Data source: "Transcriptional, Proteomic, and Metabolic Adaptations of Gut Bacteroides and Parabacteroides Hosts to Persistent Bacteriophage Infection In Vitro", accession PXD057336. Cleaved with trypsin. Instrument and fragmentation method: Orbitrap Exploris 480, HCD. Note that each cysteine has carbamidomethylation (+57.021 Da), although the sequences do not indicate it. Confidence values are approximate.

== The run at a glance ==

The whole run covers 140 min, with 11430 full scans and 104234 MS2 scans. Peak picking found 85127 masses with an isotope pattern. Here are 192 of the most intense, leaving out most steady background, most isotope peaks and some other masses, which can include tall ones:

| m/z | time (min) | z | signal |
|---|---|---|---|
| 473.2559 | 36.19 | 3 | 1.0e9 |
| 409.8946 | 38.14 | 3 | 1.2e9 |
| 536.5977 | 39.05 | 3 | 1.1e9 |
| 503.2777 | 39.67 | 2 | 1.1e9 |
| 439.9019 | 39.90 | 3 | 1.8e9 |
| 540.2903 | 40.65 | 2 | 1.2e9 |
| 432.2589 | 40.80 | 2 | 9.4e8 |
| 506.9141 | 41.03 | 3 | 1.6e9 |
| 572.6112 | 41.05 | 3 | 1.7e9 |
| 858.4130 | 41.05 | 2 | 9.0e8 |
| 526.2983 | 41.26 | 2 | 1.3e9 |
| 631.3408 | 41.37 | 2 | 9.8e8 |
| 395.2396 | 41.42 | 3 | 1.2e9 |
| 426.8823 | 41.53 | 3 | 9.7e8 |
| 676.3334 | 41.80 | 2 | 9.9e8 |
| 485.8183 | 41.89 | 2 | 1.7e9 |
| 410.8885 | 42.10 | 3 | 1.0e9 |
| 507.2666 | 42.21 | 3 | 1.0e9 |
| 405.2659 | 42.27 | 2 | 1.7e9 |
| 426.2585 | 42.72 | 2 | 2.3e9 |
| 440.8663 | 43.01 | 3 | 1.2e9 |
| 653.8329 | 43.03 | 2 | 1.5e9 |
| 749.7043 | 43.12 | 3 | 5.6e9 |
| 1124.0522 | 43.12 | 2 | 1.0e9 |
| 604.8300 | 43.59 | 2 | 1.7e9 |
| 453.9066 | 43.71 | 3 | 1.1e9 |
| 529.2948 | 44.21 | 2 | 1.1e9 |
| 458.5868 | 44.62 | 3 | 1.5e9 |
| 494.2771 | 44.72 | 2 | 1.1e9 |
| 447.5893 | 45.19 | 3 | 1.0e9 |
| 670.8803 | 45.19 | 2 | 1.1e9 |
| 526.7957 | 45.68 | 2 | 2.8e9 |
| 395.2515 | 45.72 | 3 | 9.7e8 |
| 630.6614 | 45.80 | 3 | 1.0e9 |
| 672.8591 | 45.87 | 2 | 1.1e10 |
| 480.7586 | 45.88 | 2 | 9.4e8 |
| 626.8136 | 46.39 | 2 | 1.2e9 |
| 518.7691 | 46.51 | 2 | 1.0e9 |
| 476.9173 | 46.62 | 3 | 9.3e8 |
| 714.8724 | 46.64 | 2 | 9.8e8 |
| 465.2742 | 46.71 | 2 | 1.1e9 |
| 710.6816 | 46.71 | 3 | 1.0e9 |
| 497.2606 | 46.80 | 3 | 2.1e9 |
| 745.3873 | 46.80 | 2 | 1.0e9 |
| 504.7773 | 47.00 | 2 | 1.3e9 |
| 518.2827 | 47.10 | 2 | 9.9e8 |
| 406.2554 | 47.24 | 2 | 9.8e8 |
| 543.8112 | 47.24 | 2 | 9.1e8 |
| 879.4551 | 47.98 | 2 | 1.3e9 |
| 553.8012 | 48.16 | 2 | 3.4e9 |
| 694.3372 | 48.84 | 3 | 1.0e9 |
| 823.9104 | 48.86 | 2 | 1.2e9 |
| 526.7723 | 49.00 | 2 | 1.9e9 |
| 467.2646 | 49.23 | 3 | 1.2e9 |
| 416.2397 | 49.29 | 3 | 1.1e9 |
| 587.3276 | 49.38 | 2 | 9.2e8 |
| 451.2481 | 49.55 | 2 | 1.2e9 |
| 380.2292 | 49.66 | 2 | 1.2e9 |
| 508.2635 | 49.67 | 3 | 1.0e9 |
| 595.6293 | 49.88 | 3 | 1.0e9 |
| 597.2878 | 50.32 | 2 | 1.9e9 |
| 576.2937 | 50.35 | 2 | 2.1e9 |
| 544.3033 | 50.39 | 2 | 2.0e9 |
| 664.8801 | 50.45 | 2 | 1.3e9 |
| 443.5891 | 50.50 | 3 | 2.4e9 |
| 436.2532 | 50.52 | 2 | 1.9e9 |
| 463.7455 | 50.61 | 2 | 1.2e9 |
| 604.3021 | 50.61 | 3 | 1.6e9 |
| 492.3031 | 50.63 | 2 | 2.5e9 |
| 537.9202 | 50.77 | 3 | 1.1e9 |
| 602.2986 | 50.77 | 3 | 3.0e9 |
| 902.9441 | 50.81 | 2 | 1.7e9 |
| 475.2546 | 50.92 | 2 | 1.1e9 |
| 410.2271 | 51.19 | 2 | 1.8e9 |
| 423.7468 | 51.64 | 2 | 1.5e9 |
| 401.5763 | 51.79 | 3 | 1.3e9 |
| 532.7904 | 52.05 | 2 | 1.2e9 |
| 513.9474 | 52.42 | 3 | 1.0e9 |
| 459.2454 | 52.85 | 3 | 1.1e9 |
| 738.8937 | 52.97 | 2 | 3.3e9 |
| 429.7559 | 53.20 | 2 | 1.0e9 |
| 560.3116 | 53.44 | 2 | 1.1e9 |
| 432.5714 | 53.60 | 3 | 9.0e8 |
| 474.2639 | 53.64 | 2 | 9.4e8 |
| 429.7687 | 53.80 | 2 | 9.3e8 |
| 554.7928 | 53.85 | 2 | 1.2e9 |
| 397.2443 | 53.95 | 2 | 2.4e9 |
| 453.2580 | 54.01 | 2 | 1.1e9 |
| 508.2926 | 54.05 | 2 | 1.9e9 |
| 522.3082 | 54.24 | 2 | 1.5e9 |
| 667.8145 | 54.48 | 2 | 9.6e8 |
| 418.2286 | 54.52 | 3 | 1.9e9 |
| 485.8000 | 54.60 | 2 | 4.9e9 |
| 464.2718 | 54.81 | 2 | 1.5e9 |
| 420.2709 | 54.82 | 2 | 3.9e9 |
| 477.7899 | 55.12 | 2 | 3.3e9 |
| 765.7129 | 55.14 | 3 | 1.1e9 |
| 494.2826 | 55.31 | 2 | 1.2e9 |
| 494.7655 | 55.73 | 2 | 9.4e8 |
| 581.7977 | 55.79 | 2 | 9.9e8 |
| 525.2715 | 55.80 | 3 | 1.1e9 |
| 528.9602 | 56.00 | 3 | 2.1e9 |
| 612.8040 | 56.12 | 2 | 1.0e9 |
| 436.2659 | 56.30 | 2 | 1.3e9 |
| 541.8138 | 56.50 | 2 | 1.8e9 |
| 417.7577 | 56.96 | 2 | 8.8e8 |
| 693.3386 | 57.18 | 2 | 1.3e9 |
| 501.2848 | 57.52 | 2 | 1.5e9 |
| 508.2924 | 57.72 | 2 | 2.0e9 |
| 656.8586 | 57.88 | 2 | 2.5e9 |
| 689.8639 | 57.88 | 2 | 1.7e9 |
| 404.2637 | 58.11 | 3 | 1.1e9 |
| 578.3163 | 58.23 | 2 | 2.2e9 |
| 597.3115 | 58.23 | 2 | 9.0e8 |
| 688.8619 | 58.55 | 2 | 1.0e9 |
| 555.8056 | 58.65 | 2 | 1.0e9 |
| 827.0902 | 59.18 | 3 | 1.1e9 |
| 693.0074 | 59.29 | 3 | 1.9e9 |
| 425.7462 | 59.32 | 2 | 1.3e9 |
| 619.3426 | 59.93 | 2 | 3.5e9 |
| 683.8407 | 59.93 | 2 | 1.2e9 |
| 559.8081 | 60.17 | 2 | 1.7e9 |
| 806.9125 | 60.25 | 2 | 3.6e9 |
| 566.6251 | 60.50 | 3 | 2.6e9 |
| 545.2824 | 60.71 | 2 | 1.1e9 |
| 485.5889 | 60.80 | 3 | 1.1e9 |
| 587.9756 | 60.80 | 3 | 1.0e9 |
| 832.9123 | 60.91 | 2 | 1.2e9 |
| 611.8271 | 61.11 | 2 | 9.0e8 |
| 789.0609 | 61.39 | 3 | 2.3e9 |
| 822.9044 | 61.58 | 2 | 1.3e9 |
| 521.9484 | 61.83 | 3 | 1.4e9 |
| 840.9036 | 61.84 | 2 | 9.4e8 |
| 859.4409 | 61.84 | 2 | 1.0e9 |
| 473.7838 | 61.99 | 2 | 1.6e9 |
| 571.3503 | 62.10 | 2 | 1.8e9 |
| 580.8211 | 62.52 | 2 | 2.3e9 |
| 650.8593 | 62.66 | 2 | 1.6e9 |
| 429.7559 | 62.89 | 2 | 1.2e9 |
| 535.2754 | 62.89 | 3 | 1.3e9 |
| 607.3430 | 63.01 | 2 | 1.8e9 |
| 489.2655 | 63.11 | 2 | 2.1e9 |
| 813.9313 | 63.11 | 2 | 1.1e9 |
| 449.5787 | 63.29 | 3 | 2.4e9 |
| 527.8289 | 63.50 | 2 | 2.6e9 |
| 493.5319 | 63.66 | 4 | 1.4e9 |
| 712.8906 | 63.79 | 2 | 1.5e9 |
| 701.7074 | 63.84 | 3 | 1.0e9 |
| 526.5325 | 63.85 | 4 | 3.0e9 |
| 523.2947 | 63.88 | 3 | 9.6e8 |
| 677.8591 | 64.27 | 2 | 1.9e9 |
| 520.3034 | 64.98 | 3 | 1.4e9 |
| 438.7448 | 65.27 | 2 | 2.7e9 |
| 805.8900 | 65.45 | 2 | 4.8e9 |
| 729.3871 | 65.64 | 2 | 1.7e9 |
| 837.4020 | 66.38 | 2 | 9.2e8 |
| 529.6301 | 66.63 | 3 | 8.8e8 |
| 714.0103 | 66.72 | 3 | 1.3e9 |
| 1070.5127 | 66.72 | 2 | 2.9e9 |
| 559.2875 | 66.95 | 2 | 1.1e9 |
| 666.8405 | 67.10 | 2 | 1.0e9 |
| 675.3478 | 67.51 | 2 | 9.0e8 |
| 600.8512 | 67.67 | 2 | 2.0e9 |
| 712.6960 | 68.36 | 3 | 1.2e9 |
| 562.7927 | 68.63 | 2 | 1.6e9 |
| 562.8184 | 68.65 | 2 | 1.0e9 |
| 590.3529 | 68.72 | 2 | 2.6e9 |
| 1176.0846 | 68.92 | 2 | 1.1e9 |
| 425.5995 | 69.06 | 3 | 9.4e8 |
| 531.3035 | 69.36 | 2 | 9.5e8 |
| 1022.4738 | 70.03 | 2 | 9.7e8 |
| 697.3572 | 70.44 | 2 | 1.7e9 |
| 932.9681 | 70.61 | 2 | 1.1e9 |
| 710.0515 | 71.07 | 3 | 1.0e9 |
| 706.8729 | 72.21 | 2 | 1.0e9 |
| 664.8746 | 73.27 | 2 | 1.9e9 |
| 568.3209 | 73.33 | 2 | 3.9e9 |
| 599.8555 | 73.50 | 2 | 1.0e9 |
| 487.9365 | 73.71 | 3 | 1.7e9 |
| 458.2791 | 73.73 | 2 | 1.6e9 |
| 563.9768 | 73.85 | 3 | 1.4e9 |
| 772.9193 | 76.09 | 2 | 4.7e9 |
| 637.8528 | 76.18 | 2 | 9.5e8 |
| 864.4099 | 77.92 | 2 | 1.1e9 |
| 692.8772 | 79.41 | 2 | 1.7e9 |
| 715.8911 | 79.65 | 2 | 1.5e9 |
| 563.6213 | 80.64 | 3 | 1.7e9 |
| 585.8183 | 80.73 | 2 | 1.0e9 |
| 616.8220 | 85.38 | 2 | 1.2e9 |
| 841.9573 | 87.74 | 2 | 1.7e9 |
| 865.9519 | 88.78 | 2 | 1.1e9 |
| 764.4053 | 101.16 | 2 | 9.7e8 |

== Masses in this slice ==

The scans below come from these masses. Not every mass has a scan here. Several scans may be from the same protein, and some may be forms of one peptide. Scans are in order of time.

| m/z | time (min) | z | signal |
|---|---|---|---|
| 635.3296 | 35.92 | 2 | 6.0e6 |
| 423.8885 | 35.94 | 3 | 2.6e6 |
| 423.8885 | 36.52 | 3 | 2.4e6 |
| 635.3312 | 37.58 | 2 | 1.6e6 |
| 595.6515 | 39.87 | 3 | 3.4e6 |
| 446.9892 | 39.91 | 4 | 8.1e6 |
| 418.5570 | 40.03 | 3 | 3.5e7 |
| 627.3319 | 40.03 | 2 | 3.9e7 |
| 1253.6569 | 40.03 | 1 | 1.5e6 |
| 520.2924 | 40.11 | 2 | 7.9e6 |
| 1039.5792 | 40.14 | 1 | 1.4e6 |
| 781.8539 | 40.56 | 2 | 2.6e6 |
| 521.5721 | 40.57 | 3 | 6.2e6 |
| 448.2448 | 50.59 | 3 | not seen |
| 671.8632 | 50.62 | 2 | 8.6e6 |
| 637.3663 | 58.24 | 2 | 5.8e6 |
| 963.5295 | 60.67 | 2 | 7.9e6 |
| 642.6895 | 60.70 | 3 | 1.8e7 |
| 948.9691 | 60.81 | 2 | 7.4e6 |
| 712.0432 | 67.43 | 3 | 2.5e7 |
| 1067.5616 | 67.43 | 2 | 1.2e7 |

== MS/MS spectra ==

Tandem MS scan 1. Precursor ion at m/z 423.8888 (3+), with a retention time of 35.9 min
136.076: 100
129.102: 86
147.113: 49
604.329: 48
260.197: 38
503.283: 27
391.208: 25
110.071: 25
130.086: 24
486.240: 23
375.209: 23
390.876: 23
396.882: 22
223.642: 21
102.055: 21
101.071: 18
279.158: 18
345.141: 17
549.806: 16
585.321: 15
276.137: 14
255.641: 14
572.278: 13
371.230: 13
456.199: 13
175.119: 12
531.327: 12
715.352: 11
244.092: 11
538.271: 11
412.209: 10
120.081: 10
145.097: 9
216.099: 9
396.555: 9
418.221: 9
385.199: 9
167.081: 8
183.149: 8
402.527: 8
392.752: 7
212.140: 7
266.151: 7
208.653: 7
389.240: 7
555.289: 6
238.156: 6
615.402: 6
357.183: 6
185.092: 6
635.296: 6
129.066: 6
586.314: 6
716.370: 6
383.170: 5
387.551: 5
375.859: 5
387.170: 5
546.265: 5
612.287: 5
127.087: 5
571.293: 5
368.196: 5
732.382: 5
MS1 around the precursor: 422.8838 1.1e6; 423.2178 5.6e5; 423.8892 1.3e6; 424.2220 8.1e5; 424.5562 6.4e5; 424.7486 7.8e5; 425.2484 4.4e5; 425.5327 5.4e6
Interpretation: M(ox)KVYQTNEIK 99%
From: Elongation factor G (DWX27_15790, A0A3E4KYX4, Bacteroides intestinalis)
Fragment annotation: [(101.071, "immonium Q"), (102.055, "immonium E"), (129.102, "y1-H2O+"), (130.086, "y1-NH3+"), (136.076, "immonium Y"), (147.113, "y1+"), (212.140, "b2-CH4SO+"), (260.197, "y2+"), (276.137, "b2+"), (345.141, "internal TNE"), (371.230, "y3-H2O+"), (375.209, "b3+"), (389.240, "y3+"), (503.283, "y4+"), (538.271, "b4+"), (586.314, "y5-H2O+"), (604.329, "y5+"), (732.382, "y6+")]

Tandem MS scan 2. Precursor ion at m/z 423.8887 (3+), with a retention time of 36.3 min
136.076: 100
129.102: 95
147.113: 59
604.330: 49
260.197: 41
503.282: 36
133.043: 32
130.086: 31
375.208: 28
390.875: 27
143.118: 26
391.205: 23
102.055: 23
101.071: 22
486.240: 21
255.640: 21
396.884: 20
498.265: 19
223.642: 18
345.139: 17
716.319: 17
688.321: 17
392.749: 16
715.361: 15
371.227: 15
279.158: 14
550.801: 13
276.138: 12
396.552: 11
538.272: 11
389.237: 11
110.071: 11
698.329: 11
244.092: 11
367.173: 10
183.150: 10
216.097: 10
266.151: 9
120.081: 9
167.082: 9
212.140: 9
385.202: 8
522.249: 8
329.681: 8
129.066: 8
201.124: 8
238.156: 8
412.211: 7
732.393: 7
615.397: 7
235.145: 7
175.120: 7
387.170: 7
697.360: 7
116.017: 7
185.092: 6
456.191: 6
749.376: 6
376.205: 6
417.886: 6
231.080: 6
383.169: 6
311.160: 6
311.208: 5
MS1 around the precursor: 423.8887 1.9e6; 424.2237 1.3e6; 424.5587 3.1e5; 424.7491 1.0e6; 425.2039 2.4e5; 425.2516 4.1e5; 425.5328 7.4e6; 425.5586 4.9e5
The same precursor as scan 1 and at about the same time. Shared peaks include scan 1's b3+, b4+, y1+, y2+, y3+, y4+, y5+ and y6+.
Interpretation: M(ox)KVYQTNEIK 99%
From: Elongation factor G (DWX27_15790, A0A3E4KYX4, Bacteroides intestinalis)
Fragment annotation: [(101.071, "immonium Q"), (102.055, "immonium E"), (129.102, "y1-H2O+"), (130.086, "y1-NH3+"), (136.076, "immonium Y"), (147.113, "y1+"), (212.140, "b2-CH4SO+"), (260.197, "y2+"), (276.138, "b2+"), (311.208, "b3-CH4SO+"), (345.139, "internal TNE"), (371.227, "y3-H2O+"), (375.208, "b3+"), (389.237, "y3+"), (417.886, "parent-H2O+++"), (503.282, "y4+"), (538.272, "b4+"), (604.330, "y5+"), (715.361, "y6-NH3+"), (732.393, "y6+"), (749.376, "b6-H2O+")]

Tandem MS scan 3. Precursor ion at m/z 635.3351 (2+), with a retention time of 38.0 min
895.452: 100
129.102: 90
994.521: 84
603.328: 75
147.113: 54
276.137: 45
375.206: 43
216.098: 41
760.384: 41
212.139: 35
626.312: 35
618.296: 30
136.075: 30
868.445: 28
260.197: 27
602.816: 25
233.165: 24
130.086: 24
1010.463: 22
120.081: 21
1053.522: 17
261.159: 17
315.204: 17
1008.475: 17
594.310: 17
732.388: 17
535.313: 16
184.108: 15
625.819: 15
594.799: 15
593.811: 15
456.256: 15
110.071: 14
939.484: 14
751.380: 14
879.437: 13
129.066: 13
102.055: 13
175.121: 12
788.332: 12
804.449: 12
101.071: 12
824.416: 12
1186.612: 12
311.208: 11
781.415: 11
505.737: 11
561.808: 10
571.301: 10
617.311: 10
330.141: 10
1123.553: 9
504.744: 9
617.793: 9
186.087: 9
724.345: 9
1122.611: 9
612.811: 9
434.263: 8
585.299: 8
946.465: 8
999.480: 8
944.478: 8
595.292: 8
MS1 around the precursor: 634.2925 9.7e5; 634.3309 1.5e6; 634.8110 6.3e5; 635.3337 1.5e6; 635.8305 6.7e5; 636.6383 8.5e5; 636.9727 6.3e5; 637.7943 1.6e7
Same neutral mass as scan 1, at another charge, but 2 min later. The peaks in common include scan 1's b2+, b3+, y1+, y2+ and y6+.
Interpretation: M(ox)KVYQTNEIK 90%
From: Elongation factor G (DWX27_15790, A0A3E4KYX4, Bacteroides intestinalis)
Fragment annotation: [(101.071, "immonium Q"), (102.055, "immonium E"), (129.102, "y1-H2O+"), (130.086, "y1-NH3+"), (136.075, "immonium Y"), (147.113, "y1+"), (212.139, "b2-CH4SO+"), (260.197, "y2+"), (276.137, "b2+"), (311.208, "b3-CH4SO+"), (375.206, "b3+"), (505.737, "b8++"), (561.808, "y9++"), (603.328, "parent-CH4SO++"), (732.388, "y6+"), (895.452, "y7+"), (946.465, "b8-CH4SO+"), (994.521, "y8+"), (1010.463, "b8+"), (1122.611, "y9+"), (1123.553, "b9+")]
Probable co-eluting peptide: TNNASM(ox)VTSSLK, 2+, precursor 634.81. Ions: b2+ 216.098, b3+ 330.141, y4+ 434.263, y7+ 781.415, y8+ 868.445, y9+ 939.484, y10+ 1053.522

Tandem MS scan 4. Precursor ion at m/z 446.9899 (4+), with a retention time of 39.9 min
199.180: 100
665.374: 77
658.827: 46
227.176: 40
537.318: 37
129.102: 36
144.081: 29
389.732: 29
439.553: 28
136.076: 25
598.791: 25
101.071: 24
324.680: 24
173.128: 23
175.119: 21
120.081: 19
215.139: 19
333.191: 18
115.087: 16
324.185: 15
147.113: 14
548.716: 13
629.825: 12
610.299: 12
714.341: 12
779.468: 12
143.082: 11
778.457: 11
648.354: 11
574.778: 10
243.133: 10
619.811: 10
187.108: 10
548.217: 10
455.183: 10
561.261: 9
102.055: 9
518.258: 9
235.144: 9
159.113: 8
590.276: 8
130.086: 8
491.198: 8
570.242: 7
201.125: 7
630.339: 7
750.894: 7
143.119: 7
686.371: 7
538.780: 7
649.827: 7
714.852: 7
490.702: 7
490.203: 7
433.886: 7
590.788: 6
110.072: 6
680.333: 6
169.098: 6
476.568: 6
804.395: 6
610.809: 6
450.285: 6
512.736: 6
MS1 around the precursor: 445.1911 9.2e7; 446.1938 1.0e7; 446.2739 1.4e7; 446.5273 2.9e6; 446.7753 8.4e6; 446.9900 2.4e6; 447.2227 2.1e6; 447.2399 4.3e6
Interpretation: ILLEPATDKDGNENKK 90%
From: Ferrienterobactin receptor (fepA_1, A0A6N2RIQ4, Bacteroides intestinalis)
Fragment annotation: [(102.055, "immonium E"), (129.102, "y1-H2O+"), (130.086, "y1-NH3+"), (147.113, "y1+"), (199.180, "a2+"), (227.176, "b2+"), (439.553, "y12+++"), (574.778, "y10++"), (610.299, "y11++"), (649.827, "y12-H2O++"), (658.827, "y12++"), (714.341, "y13-H2O++")]
Probable co-eluting peptide: LLQSFKR, 2+, precursor 446.27. Ions: y1+ 175.119, y3+ 450.285, y4+ 537.318, y5+ 665.374, y6+ 778.457

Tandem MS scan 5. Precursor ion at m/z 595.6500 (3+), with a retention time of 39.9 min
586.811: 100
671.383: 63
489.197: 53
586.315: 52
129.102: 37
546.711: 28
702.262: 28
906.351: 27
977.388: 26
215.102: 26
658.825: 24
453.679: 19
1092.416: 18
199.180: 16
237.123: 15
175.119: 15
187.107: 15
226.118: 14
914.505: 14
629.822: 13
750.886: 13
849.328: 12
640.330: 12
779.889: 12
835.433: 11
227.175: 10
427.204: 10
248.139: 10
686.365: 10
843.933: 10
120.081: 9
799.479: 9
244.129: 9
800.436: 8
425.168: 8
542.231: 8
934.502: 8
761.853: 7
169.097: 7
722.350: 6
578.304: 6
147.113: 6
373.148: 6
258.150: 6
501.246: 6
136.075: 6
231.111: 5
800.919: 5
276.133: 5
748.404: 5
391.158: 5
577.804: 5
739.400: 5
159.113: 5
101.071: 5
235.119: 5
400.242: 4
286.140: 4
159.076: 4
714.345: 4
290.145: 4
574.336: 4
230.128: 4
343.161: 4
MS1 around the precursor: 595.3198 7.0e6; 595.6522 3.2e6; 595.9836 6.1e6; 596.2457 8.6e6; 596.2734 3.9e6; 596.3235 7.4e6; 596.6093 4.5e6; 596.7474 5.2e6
Same neutral mass as scan 4, at another charge and at about the same time. The peaks in common include that scan's b2+, y1+ and y12++.
Interpretation: ILLEPATDKDGNENKK 60%
From: Ferrienterobactin receptor (fepA_1, A0A6N2RIQ4, Bacteroides intestinalis), if the peptide is right
Fragment annotation: [(129.102, "y1-H2O+"), (147.113, "y1+"), (199.180, "a2+"), (227.175, "b2+"), (658.825, "y12++"), (714.345, "y13-H2O++"), (779.889, "y14++")]

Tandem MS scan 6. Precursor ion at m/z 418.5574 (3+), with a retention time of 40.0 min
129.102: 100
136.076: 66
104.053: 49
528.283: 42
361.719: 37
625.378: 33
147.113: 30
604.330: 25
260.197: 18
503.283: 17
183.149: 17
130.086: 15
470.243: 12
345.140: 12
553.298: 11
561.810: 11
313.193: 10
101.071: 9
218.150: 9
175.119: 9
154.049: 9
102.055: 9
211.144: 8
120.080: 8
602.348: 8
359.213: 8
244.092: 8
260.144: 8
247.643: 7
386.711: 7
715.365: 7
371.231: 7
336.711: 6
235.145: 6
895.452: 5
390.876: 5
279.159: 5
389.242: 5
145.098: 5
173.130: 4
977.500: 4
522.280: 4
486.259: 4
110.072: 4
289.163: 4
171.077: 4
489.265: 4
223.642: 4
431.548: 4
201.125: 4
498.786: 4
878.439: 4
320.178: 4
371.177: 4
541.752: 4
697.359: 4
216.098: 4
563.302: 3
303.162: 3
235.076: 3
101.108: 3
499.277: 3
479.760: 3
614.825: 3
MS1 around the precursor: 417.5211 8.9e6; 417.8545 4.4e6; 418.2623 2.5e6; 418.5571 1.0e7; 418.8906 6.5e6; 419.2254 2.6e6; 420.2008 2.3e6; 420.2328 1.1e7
Against scan 2, this peptide measures about 15.99 Da lighter. Recurring here: scan 2's y1+, y2+, y3+, y4+ and y5+. Shifted by that mass: that scan's b2+ to 260.144, b3+ to 359.213, b4+ to 522.280.
Interpretation: MKVYQTNEIK 99%
From: Elongation factor G (DWX27_15790, A0A3E4KYX4, Bacteroides intestinalis)
Fragment annotation: [(101.071, "immonium Q"), (101.108, "immonium K"), (102.055, "immonium E"), (104.053, "immonium M"), (129.102, "y1-H2O+"), (130.086, "y1-NH3+"), (136.076, "immonium Y"), (147.113, "y1+"), (260.144, "b2+"), (260.197, "y2+"), (345.140, "internal TNE"), (359.213, "b3+"), (371.231, "y3-H2O+"), (389.242, "y3+"), (486.259, "y4-NH3+"), (503.283, "y4+"), (522.280, "b4+"), (553.298, "y9-NH3++"), (561.810, "y9++"), (604.330, "y5+"), (715.365, "y6-NH3+"), (878.439, "y7-NH3+"), (895.452, "y7+"), (977.500, "y8-NH3+")]

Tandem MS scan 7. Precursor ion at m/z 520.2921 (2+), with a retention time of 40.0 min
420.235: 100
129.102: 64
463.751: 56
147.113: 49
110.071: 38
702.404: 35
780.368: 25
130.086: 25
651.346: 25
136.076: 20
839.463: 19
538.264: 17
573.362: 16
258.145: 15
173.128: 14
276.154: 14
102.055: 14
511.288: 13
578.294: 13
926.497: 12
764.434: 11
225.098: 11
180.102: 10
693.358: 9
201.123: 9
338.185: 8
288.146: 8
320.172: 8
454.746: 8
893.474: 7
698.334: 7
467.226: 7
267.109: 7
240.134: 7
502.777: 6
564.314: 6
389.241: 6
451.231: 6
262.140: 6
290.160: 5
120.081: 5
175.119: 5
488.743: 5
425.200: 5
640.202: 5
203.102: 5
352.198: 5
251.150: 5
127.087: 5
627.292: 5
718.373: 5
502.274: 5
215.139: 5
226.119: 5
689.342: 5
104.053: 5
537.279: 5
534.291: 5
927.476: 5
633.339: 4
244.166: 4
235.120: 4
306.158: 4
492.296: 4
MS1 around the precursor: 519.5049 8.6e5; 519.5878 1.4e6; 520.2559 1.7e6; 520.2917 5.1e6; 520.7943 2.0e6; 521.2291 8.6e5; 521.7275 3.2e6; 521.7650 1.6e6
Interpretation: LSHEALLEK 99%
From: Putative AAA-ATPase (BILFYP9_00017, A0A6N2QUE7, Bacteroides intestinalis)
Fragment annotation: [(102.055, "immonium E"), (110.071, "immonium H"), (129.102, "y1-H2O+"), (130.086, "y1-NH3+"), (147.113, "y1+"), (173.128, "a2+"), (201.123, "b2+"), (225.098, "internal SH"), (258.145, "y2-H2O+"), (267.109, "internal HE"), (276.154, "y2+"), (320.172, "b3-H2O+"), (338.185, "b3+"), (389.241, "y3+"), (420.235, "y7++"), (451.231, "internal HEAL"), (454.746, "y8-H2O++"), (463.751, "y8++"), (467.226, "b4+"), (511.288, "parent-H2O++"), (538.264, "b5+"), (573.362, "y5+"), (633.339, "b6-H2O+"), (651.346, "b6+"), (702.404, "y6+"), (764.434, "b7+"), (839.463, "y7+"), (893.474, "b8+"), (926.497, "y8+")]

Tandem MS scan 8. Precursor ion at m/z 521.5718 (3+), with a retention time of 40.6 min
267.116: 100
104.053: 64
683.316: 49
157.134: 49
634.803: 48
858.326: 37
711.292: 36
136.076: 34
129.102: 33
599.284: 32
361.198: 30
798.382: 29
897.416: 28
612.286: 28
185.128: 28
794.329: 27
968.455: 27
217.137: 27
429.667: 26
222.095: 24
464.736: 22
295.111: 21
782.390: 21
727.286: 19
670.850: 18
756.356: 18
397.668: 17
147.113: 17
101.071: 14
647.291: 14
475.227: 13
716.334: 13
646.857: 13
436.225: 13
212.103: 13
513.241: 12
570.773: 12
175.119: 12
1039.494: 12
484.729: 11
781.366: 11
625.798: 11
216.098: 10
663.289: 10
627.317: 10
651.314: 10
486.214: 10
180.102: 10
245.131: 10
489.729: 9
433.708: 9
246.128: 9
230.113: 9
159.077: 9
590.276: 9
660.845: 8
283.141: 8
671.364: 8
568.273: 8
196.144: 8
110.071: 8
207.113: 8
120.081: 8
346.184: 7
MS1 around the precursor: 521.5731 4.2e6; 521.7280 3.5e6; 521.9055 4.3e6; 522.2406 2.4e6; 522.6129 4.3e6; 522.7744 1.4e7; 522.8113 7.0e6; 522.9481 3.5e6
Interpretation: MYAGTAADVAHENGR 99%
From: Ferrienterobactin receptor (fepA_1, A0A6N2RIQ4, Bacteroides intestinalis)
Fragment annotation: [(104.053, "immonium M"), (110.071, "immonium H"), (136.076, "immonium Y"), (159.077, "internal GT"), (175.119, "y1+"), (212.103, "internal AGT-H2O"), (230.113, "internal AGT"), (267.116, "a2+"), (295.111, "b2+"), (346.184, "y3+"), (475.227, "y4+"), (484.729, "y9++"), (570.773, "y11++"), (590.276, "y12-H2O++"), (599.284, "y12++"), (612.286, "y5+"), (625.798, "y13-H2O++"), (634.803, "y13++"), (683.316, "y6+"), (716.334, "y14++"), (782.390, "y7+"), (897.416, "y8+"), (968.455, "y9+"), (1039.494, "y10+")]

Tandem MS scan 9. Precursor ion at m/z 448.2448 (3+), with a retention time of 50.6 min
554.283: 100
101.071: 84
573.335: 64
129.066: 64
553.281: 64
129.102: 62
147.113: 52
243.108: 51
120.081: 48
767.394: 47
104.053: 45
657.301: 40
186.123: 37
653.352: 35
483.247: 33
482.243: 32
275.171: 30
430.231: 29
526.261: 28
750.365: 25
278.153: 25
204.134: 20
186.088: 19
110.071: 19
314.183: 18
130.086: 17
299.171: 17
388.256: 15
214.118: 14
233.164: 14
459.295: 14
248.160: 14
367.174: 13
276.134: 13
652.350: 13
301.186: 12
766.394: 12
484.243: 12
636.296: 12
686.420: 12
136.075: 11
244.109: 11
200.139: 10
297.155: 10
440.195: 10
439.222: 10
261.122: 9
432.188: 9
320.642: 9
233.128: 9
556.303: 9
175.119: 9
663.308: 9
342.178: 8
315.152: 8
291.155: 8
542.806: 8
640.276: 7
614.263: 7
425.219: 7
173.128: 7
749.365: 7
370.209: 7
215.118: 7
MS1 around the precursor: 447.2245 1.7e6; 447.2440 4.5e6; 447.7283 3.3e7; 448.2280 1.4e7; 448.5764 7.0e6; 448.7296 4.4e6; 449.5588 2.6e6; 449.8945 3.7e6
Interpretation: AKDPNMINALAGK 99%
From: Ferrienterobactin receptor (fepA_1, A0A6N2RIQ4, Bacteroides intestinalis)
Fragment annotation: [(104.053, "immonium M"), (129.102, "y1-H2O+"), (130.086, "y1-NH3+"), (147.113, "y1+"), (186.123, "y2-H2O+"), (200.139, "b2+"), (204.134, "y2+"), (275.171, "y3+"), (297.155, "b3-H2O+"), (299.171, "internal INA"), (320.642, "b6-NH3++"), (370.209, "internal NALA"), (388.256, "y4+"), (459.295, "y5+"), (526.261, "b5+"), (556.303, "y6-NH3+"), (573.335, "y6+"), (640.276, "b6-NH3+"), (657.301, "b6+"), (686.420, "y7+")]
Probable co-eluting peptide: GANVAGFMK, 2+, precursor 447.73. Ions: b2+ 129.066, b3+ 243.108, y2+ 278.153, b4+ 342.178, y3+ 425.219, y4+ 482.243, y5+ 553.281, y6+ 652.350, y7+ 766.394

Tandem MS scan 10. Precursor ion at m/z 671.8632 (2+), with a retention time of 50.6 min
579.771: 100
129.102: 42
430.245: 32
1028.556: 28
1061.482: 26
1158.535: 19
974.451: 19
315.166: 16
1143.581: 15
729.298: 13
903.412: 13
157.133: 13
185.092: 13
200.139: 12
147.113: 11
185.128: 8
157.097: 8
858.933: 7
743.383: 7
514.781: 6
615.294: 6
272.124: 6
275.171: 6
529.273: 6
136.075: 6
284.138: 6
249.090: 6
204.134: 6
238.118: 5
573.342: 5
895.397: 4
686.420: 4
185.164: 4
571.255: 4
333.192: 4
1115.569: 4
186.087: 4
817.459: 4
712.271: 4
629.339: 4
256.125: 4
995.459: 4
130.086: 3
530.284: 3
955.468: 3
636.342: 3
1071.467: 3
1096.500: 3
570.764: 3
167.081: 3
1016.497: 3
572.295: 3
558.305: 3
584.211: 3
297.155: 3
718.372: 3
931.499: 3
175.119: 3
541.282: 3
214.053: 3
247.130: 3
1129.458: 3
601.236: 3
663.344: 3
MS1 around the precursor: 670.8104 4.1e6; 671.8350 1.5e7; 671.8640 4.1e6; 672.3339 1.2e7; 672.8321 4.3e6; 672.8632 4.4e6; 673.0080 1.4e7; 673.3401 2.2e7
Same neutral mass as scan 9, in a different charge state and at about the same time. Recurring here: that scan's b2+, y1+, y2+, y3+ and y7+.
Interpretation: AKDPNMINALAGK 99%
From: Ferrienterobactin receptor (fepA_1, A0A6N2RIQ4, Bacteroides intestinalis)
Fragment annotation: [(129.102, "y1-H2O+"), (130.086, "y1-NH3+"), (147.113, "y1+"), (200.139, "b2+"), (204.134, "y2+"), (275.171, "y3+"), (297.155, "b3-H2O+"), (315.166, "b3+"), (514.781, "y10++"), (572.295, "y11++"), (636.342, "y12++"), (663.344, "parent-NH3++"), (686.420, "y7+"), (817.459, "y8+"), (931.499, "y9+"), (955.468, "b9+"), (1028.556, "y10+"), (1143.581, "y11+")]
Probable co-eluting peptide: LAPSACNAQPWK, 2+, precursor 671.84. Ions: b2+ 185.128, y2+ 333.192, y3+ 430.245, y4+ 558.305, y5+ 629.339, y6+ 743.383, y7+ 903.412, y8+ 974.451, y9+ 1061.482, y10+ 1158.535

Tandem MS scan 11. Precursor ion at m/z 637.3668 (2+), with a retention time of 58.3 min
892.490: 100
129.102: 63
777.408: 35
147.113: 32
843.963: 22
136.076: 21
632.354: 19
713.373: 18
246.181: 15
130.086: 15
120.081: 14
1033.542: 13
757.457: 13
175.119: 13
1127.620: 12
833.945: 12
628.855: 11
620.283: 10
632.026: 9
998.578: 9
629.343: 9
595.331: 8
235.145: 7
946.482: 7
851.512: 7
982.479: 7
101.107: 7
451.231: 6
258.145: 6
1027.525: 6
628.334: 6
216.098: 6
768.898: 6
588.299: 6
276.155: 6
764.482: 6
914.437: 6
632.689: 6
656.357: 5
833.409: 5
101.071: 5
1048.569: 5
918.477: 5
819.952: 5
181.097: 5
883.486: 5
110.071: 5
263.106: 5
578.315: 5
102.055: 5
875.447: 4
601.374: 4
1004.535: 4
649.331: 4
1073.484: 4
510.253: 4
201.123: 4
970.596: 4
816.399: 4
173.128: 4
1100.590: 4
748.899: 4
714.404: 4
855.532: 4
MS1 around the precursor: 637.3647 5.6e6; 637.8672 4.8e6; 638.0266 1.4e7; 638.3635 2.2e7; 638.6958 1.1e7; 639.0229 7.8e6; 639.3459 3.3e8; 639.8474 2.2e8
Interpretation: RLPVGIQSFEK 99%
From: Putative AAA-ATPase (BILFYP9_00017, A0A6N2QUE7, Bacteroides intestinalis)
Fragment annotation: [(101.071, "immonium Q"), (101.107, "immonium K"), (102.055, "immonium E"), (120.081, "immonium F"), (129.102, "y1-H2O+"), (130.086, "y1-NH3+"), (147.113, "y1+"), (258.145, "y2-H2O+"), (276.155, "y2+"), (510.253, "y4+"), (628.855, "parent-NH3++"), (764.482, "b7+"), (851.512, "b8+"), (998.578, "b9+"), (1004.535, "y9+"), (1100.590, "y10-NH3+"), (1127.620, "b10+")]

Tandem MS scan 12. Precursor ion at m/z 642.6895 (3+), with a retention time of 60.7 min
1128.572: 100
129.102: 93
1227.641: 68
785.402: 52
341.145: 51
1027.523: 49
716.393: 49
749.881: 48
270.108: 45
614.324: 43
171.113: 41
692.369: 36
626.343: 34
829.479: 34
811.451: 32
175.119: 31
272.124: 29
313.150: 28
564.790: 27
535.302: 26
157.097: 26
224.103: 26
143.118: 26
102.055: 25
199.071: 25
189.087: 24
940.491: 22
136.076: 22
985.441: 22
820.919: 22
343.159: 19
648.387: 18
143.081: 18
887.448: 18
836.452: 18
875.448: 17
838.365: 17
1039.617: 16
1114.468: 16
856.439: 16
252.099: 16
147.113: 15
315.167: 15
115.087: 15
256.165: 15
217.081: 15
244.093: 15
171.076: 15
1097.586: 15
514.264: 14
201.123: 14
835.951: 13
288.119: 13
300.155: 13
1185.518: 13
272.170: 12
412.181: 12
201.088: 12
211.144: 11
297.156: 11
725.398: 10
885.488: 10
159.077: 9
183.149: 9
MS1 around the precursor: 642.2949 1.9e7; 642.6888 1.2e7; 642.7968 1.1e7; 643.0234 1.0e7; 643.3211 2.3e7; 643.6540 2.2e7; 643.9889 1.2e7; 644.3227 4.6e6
Interpretation: GVVTDTKGEPIIGANVVEK 90%
From: Ferrienterobactin receptor (fepA_1, A0A6N2RIQ4, Bacteroides intestinalis)
Fragment annotation: [(102.055, "immonium E"), (129.102, "a2+"), (147.113, "y1+"), (157.097, "b2+"), (256.165, "b3+"), (716.393, "y7+"), (829.479, "y8+"), (835.951, "y16++"), (836.452, "y16++ M+1"), (885.488, "y17++"), (887.448, "b9+"), (1039.617, "y10+"), (1097.586, "b11+")]

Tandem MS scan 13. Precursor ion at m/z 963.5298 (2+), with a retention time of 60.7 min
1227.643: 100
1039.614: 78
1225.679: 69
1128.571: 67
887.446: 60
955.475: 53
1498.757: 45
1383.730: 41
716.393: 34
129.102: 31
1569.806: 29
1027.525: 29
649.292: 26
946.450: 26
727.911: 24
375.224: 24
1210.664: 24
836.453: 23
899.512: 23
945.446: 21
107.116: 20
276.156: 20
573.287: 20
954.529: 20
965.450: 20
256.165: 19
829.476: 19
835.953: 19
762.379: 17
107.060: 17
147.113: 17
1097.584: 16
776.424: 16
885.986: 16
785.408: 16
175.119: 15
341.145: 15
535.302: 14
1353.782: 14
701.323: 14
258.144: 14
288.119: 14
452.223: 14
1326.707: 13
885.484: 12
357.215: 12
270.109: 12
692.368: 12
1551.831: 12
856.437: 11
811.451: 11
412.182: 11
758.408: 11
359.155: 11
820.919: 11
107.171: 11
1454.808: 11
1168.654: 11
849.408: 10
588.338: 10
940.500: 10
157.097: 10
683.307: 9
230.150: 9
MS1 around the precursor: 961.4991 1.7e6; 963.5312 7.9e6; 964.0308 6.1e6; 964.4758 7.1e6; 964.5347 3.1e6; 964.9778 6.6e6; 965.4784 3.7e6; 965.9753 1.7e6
Same neutral mass as scan 12, at another charge and at about the same time. Shared peaks include scan 12's b9+, b11+, y1+, y7+, y8+, y10+, y16++ and y17++.
Interpretation: GVVTDTKGEPIIGANVVEK 99%
From: Ferrienterobactin receptor (fepA_1, A0A6N2RIQ4, Bacteroides intestinalis)
Fragment annotation: [(129.102, "a2+"), (147.113, "y1+"), (157.097, "b2+"), (230.150, "internal TK"), (256.165, "b3+"), (258.144, "y2-H2O+"), (276.156, "y2+"), (357.215, "b4+"), (375.224, "y3+"), (573.287, "b6+"), (588.338, "y5+"), (716.393, "y7+"), (727.911, "y14++"), (758.408, "b8+"), (776.424, "b16++"), (829.476, "y8+"), (835.953, "y16++"), (836.453, "y16++ M+1"), (885.484, "y17++"), (885.986, "y17++ M+1"), (887.446, "b9+"), (954.529, "parent-H2O++"), (1039.614, "y10+"), (1097.584, "b11+"), (1168.654, "y11+"), (1210.664, "b12+"), (1225.679, "y12+"), (1353.782, "y13+"), (1454.808, "y14+"), (1551.831, "b16+")]

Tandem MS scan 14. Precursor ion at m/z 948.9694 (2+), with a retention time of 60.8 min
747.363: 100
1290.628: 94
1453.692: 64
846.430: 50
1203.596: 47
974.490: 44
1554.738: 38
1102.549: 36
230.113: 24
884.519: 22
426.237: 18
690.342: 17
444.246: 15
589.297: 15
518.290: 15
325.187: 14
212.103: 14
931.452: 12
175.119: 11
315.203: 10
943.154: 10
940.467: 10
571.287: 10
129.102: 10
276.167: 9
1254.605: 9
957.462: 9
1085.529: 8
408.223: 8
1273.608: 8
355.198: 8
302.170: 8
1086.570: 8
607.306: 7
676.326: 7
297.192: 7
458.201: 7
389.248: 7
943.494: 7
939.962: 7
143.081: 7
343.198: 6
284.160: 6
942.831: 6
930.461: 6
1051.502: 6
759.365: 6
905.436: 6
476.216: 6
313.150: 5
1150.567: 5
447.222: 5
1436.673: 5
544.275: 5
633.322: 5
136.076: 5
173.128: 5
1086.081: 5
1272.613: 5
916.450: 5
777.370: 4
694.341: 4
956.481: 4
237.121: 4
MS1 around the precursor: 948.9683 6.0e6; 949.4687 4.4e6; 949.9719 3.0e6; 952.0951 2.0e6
Interpretation: AASLTYSTQQVGGDELTR 99%
From: Ferrienterobactin receptor (fepA_1, A0A6N2RIQ4, Bacteroides intestinalis)
Fragment annotation: [(136.076, "immonium Y"), (143.081, "b2+"), (175.119, "y1+"), (212.103, "b3-H2O+"), (230.113, "b3+"), (276.167, "y2+"), (284.160, "internal SLT-H2O"), (302.170, "internal SLT"), (315.203, "a4+"), (325.187, "b4-H2O+"), (343.198, "b4+"), (389.248, "y3+"), (426.237, "b5-H2O+"), (444.246, "b5+"), (518.290, "y4+"), (589.297, "b6-H2O+"), (607.306, "b6+"), (633.322, "y5+"), (676.326, "b7-H2O+"), (690.342, "y6+"), (694.341, "b7+"), (747.363, "y7+"), (777.370, "b8-H2O+"), (846.430, "y8+"), (905.436, "b9-H2O+"), (939.962, "parent-H2O++"), (940.467, "parent-H2O++ M+1"), (956.481, "y9-H2O+"), (957.462, "y9-NH3+"), (974.490, "y9+"), (1051.502, "b10+"), (1085.529, "y10-NH3+"), (1102.549, "y10+"), (1150.567, "b11+"), (1203.596, "y11+"), (1272.613, "y12-H2O+"), (1273.608, "y12-NH3+"), (1290.628, "y12+"), (1436.673, "y13-NH3+"), (1453.692, "y13+"), (1554.738, "y14+")]

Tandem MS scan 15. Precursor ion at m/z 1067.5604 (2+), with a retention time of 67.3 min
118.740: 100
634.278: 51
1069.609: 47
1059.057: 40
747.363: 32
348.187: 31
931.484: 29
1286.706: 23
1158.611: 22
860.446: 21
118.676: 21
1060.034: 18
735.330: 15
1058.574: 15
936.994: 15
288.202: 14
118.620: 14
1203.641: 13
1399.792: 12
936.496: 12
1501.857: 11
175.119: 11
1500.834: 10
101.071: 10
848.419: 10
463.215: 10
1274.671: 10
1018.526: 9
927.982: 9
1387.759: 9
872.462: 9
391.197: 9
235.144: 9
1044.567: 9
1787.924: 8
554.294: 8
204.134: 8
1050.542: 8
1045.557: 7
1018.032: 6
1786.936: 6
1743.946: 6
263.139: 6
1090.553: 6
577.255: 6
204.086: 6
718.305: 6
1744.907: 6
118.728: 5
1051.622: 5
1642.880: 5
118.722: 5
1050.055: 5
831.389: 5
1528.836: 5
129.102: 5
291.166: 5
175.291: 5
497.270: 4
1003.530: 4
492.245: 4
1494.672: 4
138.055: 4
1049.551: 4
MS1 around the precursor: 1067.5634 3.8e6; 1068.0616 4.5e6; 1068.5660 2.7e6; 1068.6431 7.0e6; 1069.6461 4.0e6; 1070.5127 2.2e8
Interpretation: VYQTNEIKNIALLGNDGSGK 99%
From: Elongation factor G (DWX27_15790, A0A3E4KYX4, Bacteroides intestinalis)
Fragment annotation: [(101.071, "immonium Q"), (129.102, "y1-H2O+"), (204.134, "y2+"), (235.144, "a2+"), (263.139, "b2+"), (291.166, "y3+"), (348.187, "y4+"), (391.197, "b3+"), (463.215, "y5+"), (492.245, "b4+"), (577.255, "y6+"), (634.278, "y7+"), (718.305, "b6-NH3+"), (735.330, "b6+"), (747.363, "y8+"), (831.389, "b7-NH3+"), (848.419, "b7+"), (860.446, "y9+"), (872.462, "y17++"), (927.982, "y18-NH3++"), (931.484, "y10+"), (936.496, "y18++"), (936.994, "y18++ M+1"), (1018.032, "y19++"), (1018.526, "y19++ M+1"), (1044.567, "y11+"), (1059.057, "parent-NH3++"), (1090.553, "b9+"), (1158.611, "y12+"), (1203.641, "b10+"), (1274.671, "b11+"), (1286.706, "y13+"), (1387.759, "b12+"), (1399.792, "y14+"), (1500.834, "b13+"), (1528.836, "y15+"), (1642.880, "y16+"), (1786.936, "b16+"), (1787.924, "b16+ M+1")]

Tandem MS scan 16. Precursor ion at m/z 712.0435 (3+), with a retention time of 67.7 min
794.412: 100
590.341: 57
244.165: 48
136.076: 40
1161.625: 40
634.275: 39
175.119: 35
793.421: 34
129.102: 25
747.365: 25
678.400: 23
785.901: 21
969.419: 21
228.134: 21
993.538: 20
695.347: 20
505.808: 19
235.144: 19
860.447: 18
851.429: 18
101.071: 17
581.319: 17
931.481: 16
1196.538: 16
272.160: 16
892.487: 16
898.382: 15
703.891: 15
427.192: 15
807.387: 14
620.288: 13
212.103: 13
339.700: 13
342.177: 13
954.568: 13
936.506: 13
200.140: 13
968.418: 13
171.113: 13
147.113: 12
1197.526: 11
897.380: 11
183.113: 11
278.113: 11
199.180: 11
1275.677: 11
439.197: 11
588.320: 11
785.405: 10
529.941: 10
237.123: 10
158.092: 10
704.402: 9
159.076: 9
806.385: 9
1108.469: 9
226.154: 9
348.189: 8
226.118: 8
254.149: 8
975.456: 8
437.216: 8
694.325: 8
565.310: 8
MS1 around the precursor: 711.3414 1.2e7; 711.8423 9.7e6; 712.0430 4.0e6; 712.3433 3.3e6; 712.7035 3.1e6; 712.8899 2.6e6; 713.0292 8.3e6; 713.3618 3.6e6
Same neutral mass as scan 15, in a different charge state and at about the same time. The peaks in common include scan 15's y4+, y7+, y8+, y9+, y10+ and y18++.
Interpretation: VYQTNEIKNIALLGNDGSGK 90%
From: Elongation factor G (DWX27_15790, A0A3E4KYX4, Bacteroides intestinalis)
Fragment annotation: [(101.071, "immonium Q"), (129.102, "y1-H2O+"), (136.076, "immonium Y"), (147.113, "y1+"), (235.144, "a2+"), (348.189, "y4+"), (634.275, "y7+"), (747.365, "y8+"), (860.447, "y9+"), (931.481, "y10+"), (936.506, "y18++")]

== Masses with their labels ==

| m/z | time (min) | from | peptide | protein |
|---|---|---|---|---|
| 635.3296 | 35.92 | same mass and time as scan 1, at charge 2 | M(ox)KVYQTNEIK | Elongation factor G (A0A3E4KYX4) |
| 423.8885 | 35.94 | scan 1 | M(ox)KVYQTNEIK | Elongation factor G (A0A3E4KYX4) |
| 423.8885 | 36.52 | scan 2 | M(ox)KVYQTNEIK | Elongation factor G (A0A3E4KYX4) |
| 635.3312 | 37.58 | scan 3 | M(ox)KVYQTNEIK | Elongation factor G (A0A3E4KYX4) |
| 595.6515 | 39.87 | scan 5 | ILLEPATDKDGNENKK (uncertain) | Ferrienterobactin receptor (A0A6N2RIQ4), if the peptide is right |
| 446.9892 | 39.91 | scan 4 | ILLEPATDKDGNENKK | Ferrienterobactin receptor (A0A6N2RIQ4) |
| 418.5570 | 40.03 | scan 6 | MKVYQTNEIK | Elongation factor G (A0A3E4KYX4) |
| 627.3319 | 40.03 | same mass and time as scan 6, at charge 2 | MKVYQTNEIK | Elongation factor G (A0A3E4KYX4) |
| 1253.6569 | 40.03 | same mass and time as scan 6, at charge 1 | MKVYQTNEIK | Elongation factor G (A0A3E4KYX4) |
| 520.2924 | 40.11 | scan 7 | LSHEALLEK | Putative AAA-ATPase (A0A6N2QUE7) |
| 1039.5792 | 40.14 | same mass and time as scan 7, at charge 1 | LSHEALLEK | Putative AAA-ATPase (A0A6N2QUE7) |
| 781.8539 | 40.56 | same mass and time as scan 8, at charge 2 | MYAGTAADVAHENGR | Ferrienterobactin receptor (A0A6N2RIQ4) |
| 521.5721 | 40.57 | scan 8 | MYAGTAADVAHENGR | Ferrienterobactin receptor (A0A6N2RIQ4) |
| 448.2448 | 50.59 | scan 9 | AKDPNMINALAGK | Ferrienterobactin receptor (A0A6N2RIQ4) |
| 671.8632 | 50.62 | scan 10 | AKDPNMINALAGK | Ferrienterobactin receptor (A0A6N2RIQ4) |
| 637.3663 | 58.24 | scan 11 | RLPVGIQSFEK | Putative AAA-ATPase (A0A6N2QUE7) |
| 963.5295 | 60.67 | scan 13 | GVVTDTKGEPIIGANVVEK | Ferrienterobactin receptor (A0A6N2RIQ4) |
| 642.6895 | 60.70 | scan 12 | GVVTDTKGEPIIGANVVEK | Ferrienterobactin receptor (A0A6N2RIQ4) |
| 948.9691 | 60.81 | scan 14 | AASLTYSTQQVGGDELTR | Ferrienterobactin receptor (A0A6N2RIQ4) |
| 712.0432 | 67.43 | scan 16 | VYQTNEIKNIALLGNDGSGK | Elongation factor G (A0A3E4KYX4) |
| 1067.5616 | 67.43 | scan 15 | VYQTNEIKNIALLGNDGSGK | Elongation factor G (A0A3E4KYX4) |

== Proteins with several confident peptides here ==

- Scans 1, 2, 3, 6, 15 and 16: 2 peptides of Elongation factor G (DWX27_15790, A0A3E4KYX4, Bacteroides intestinalis). These scans cover residues 1-22 of its 718 residues.
- Scans 4, 8, 9, 10, 12, 13 and 14: 5 peptides of Ferrienterobactin receptor (fepA_1, A0A6N2RIQ4, Bacteroides intestinalis). These scans cover residues 143-161, 230-260, 602-616 and 940-955 of its 1141 residues. Scan 5 may belong here too.
- Scans 7 and 11: 2 peptides of Putative AAA-ATPase (BILFYP9_00017, A0A6N2QUE7, Bacteroides intestinalis). These scans cover residues 10-20 and 251-259 of its 532 residues.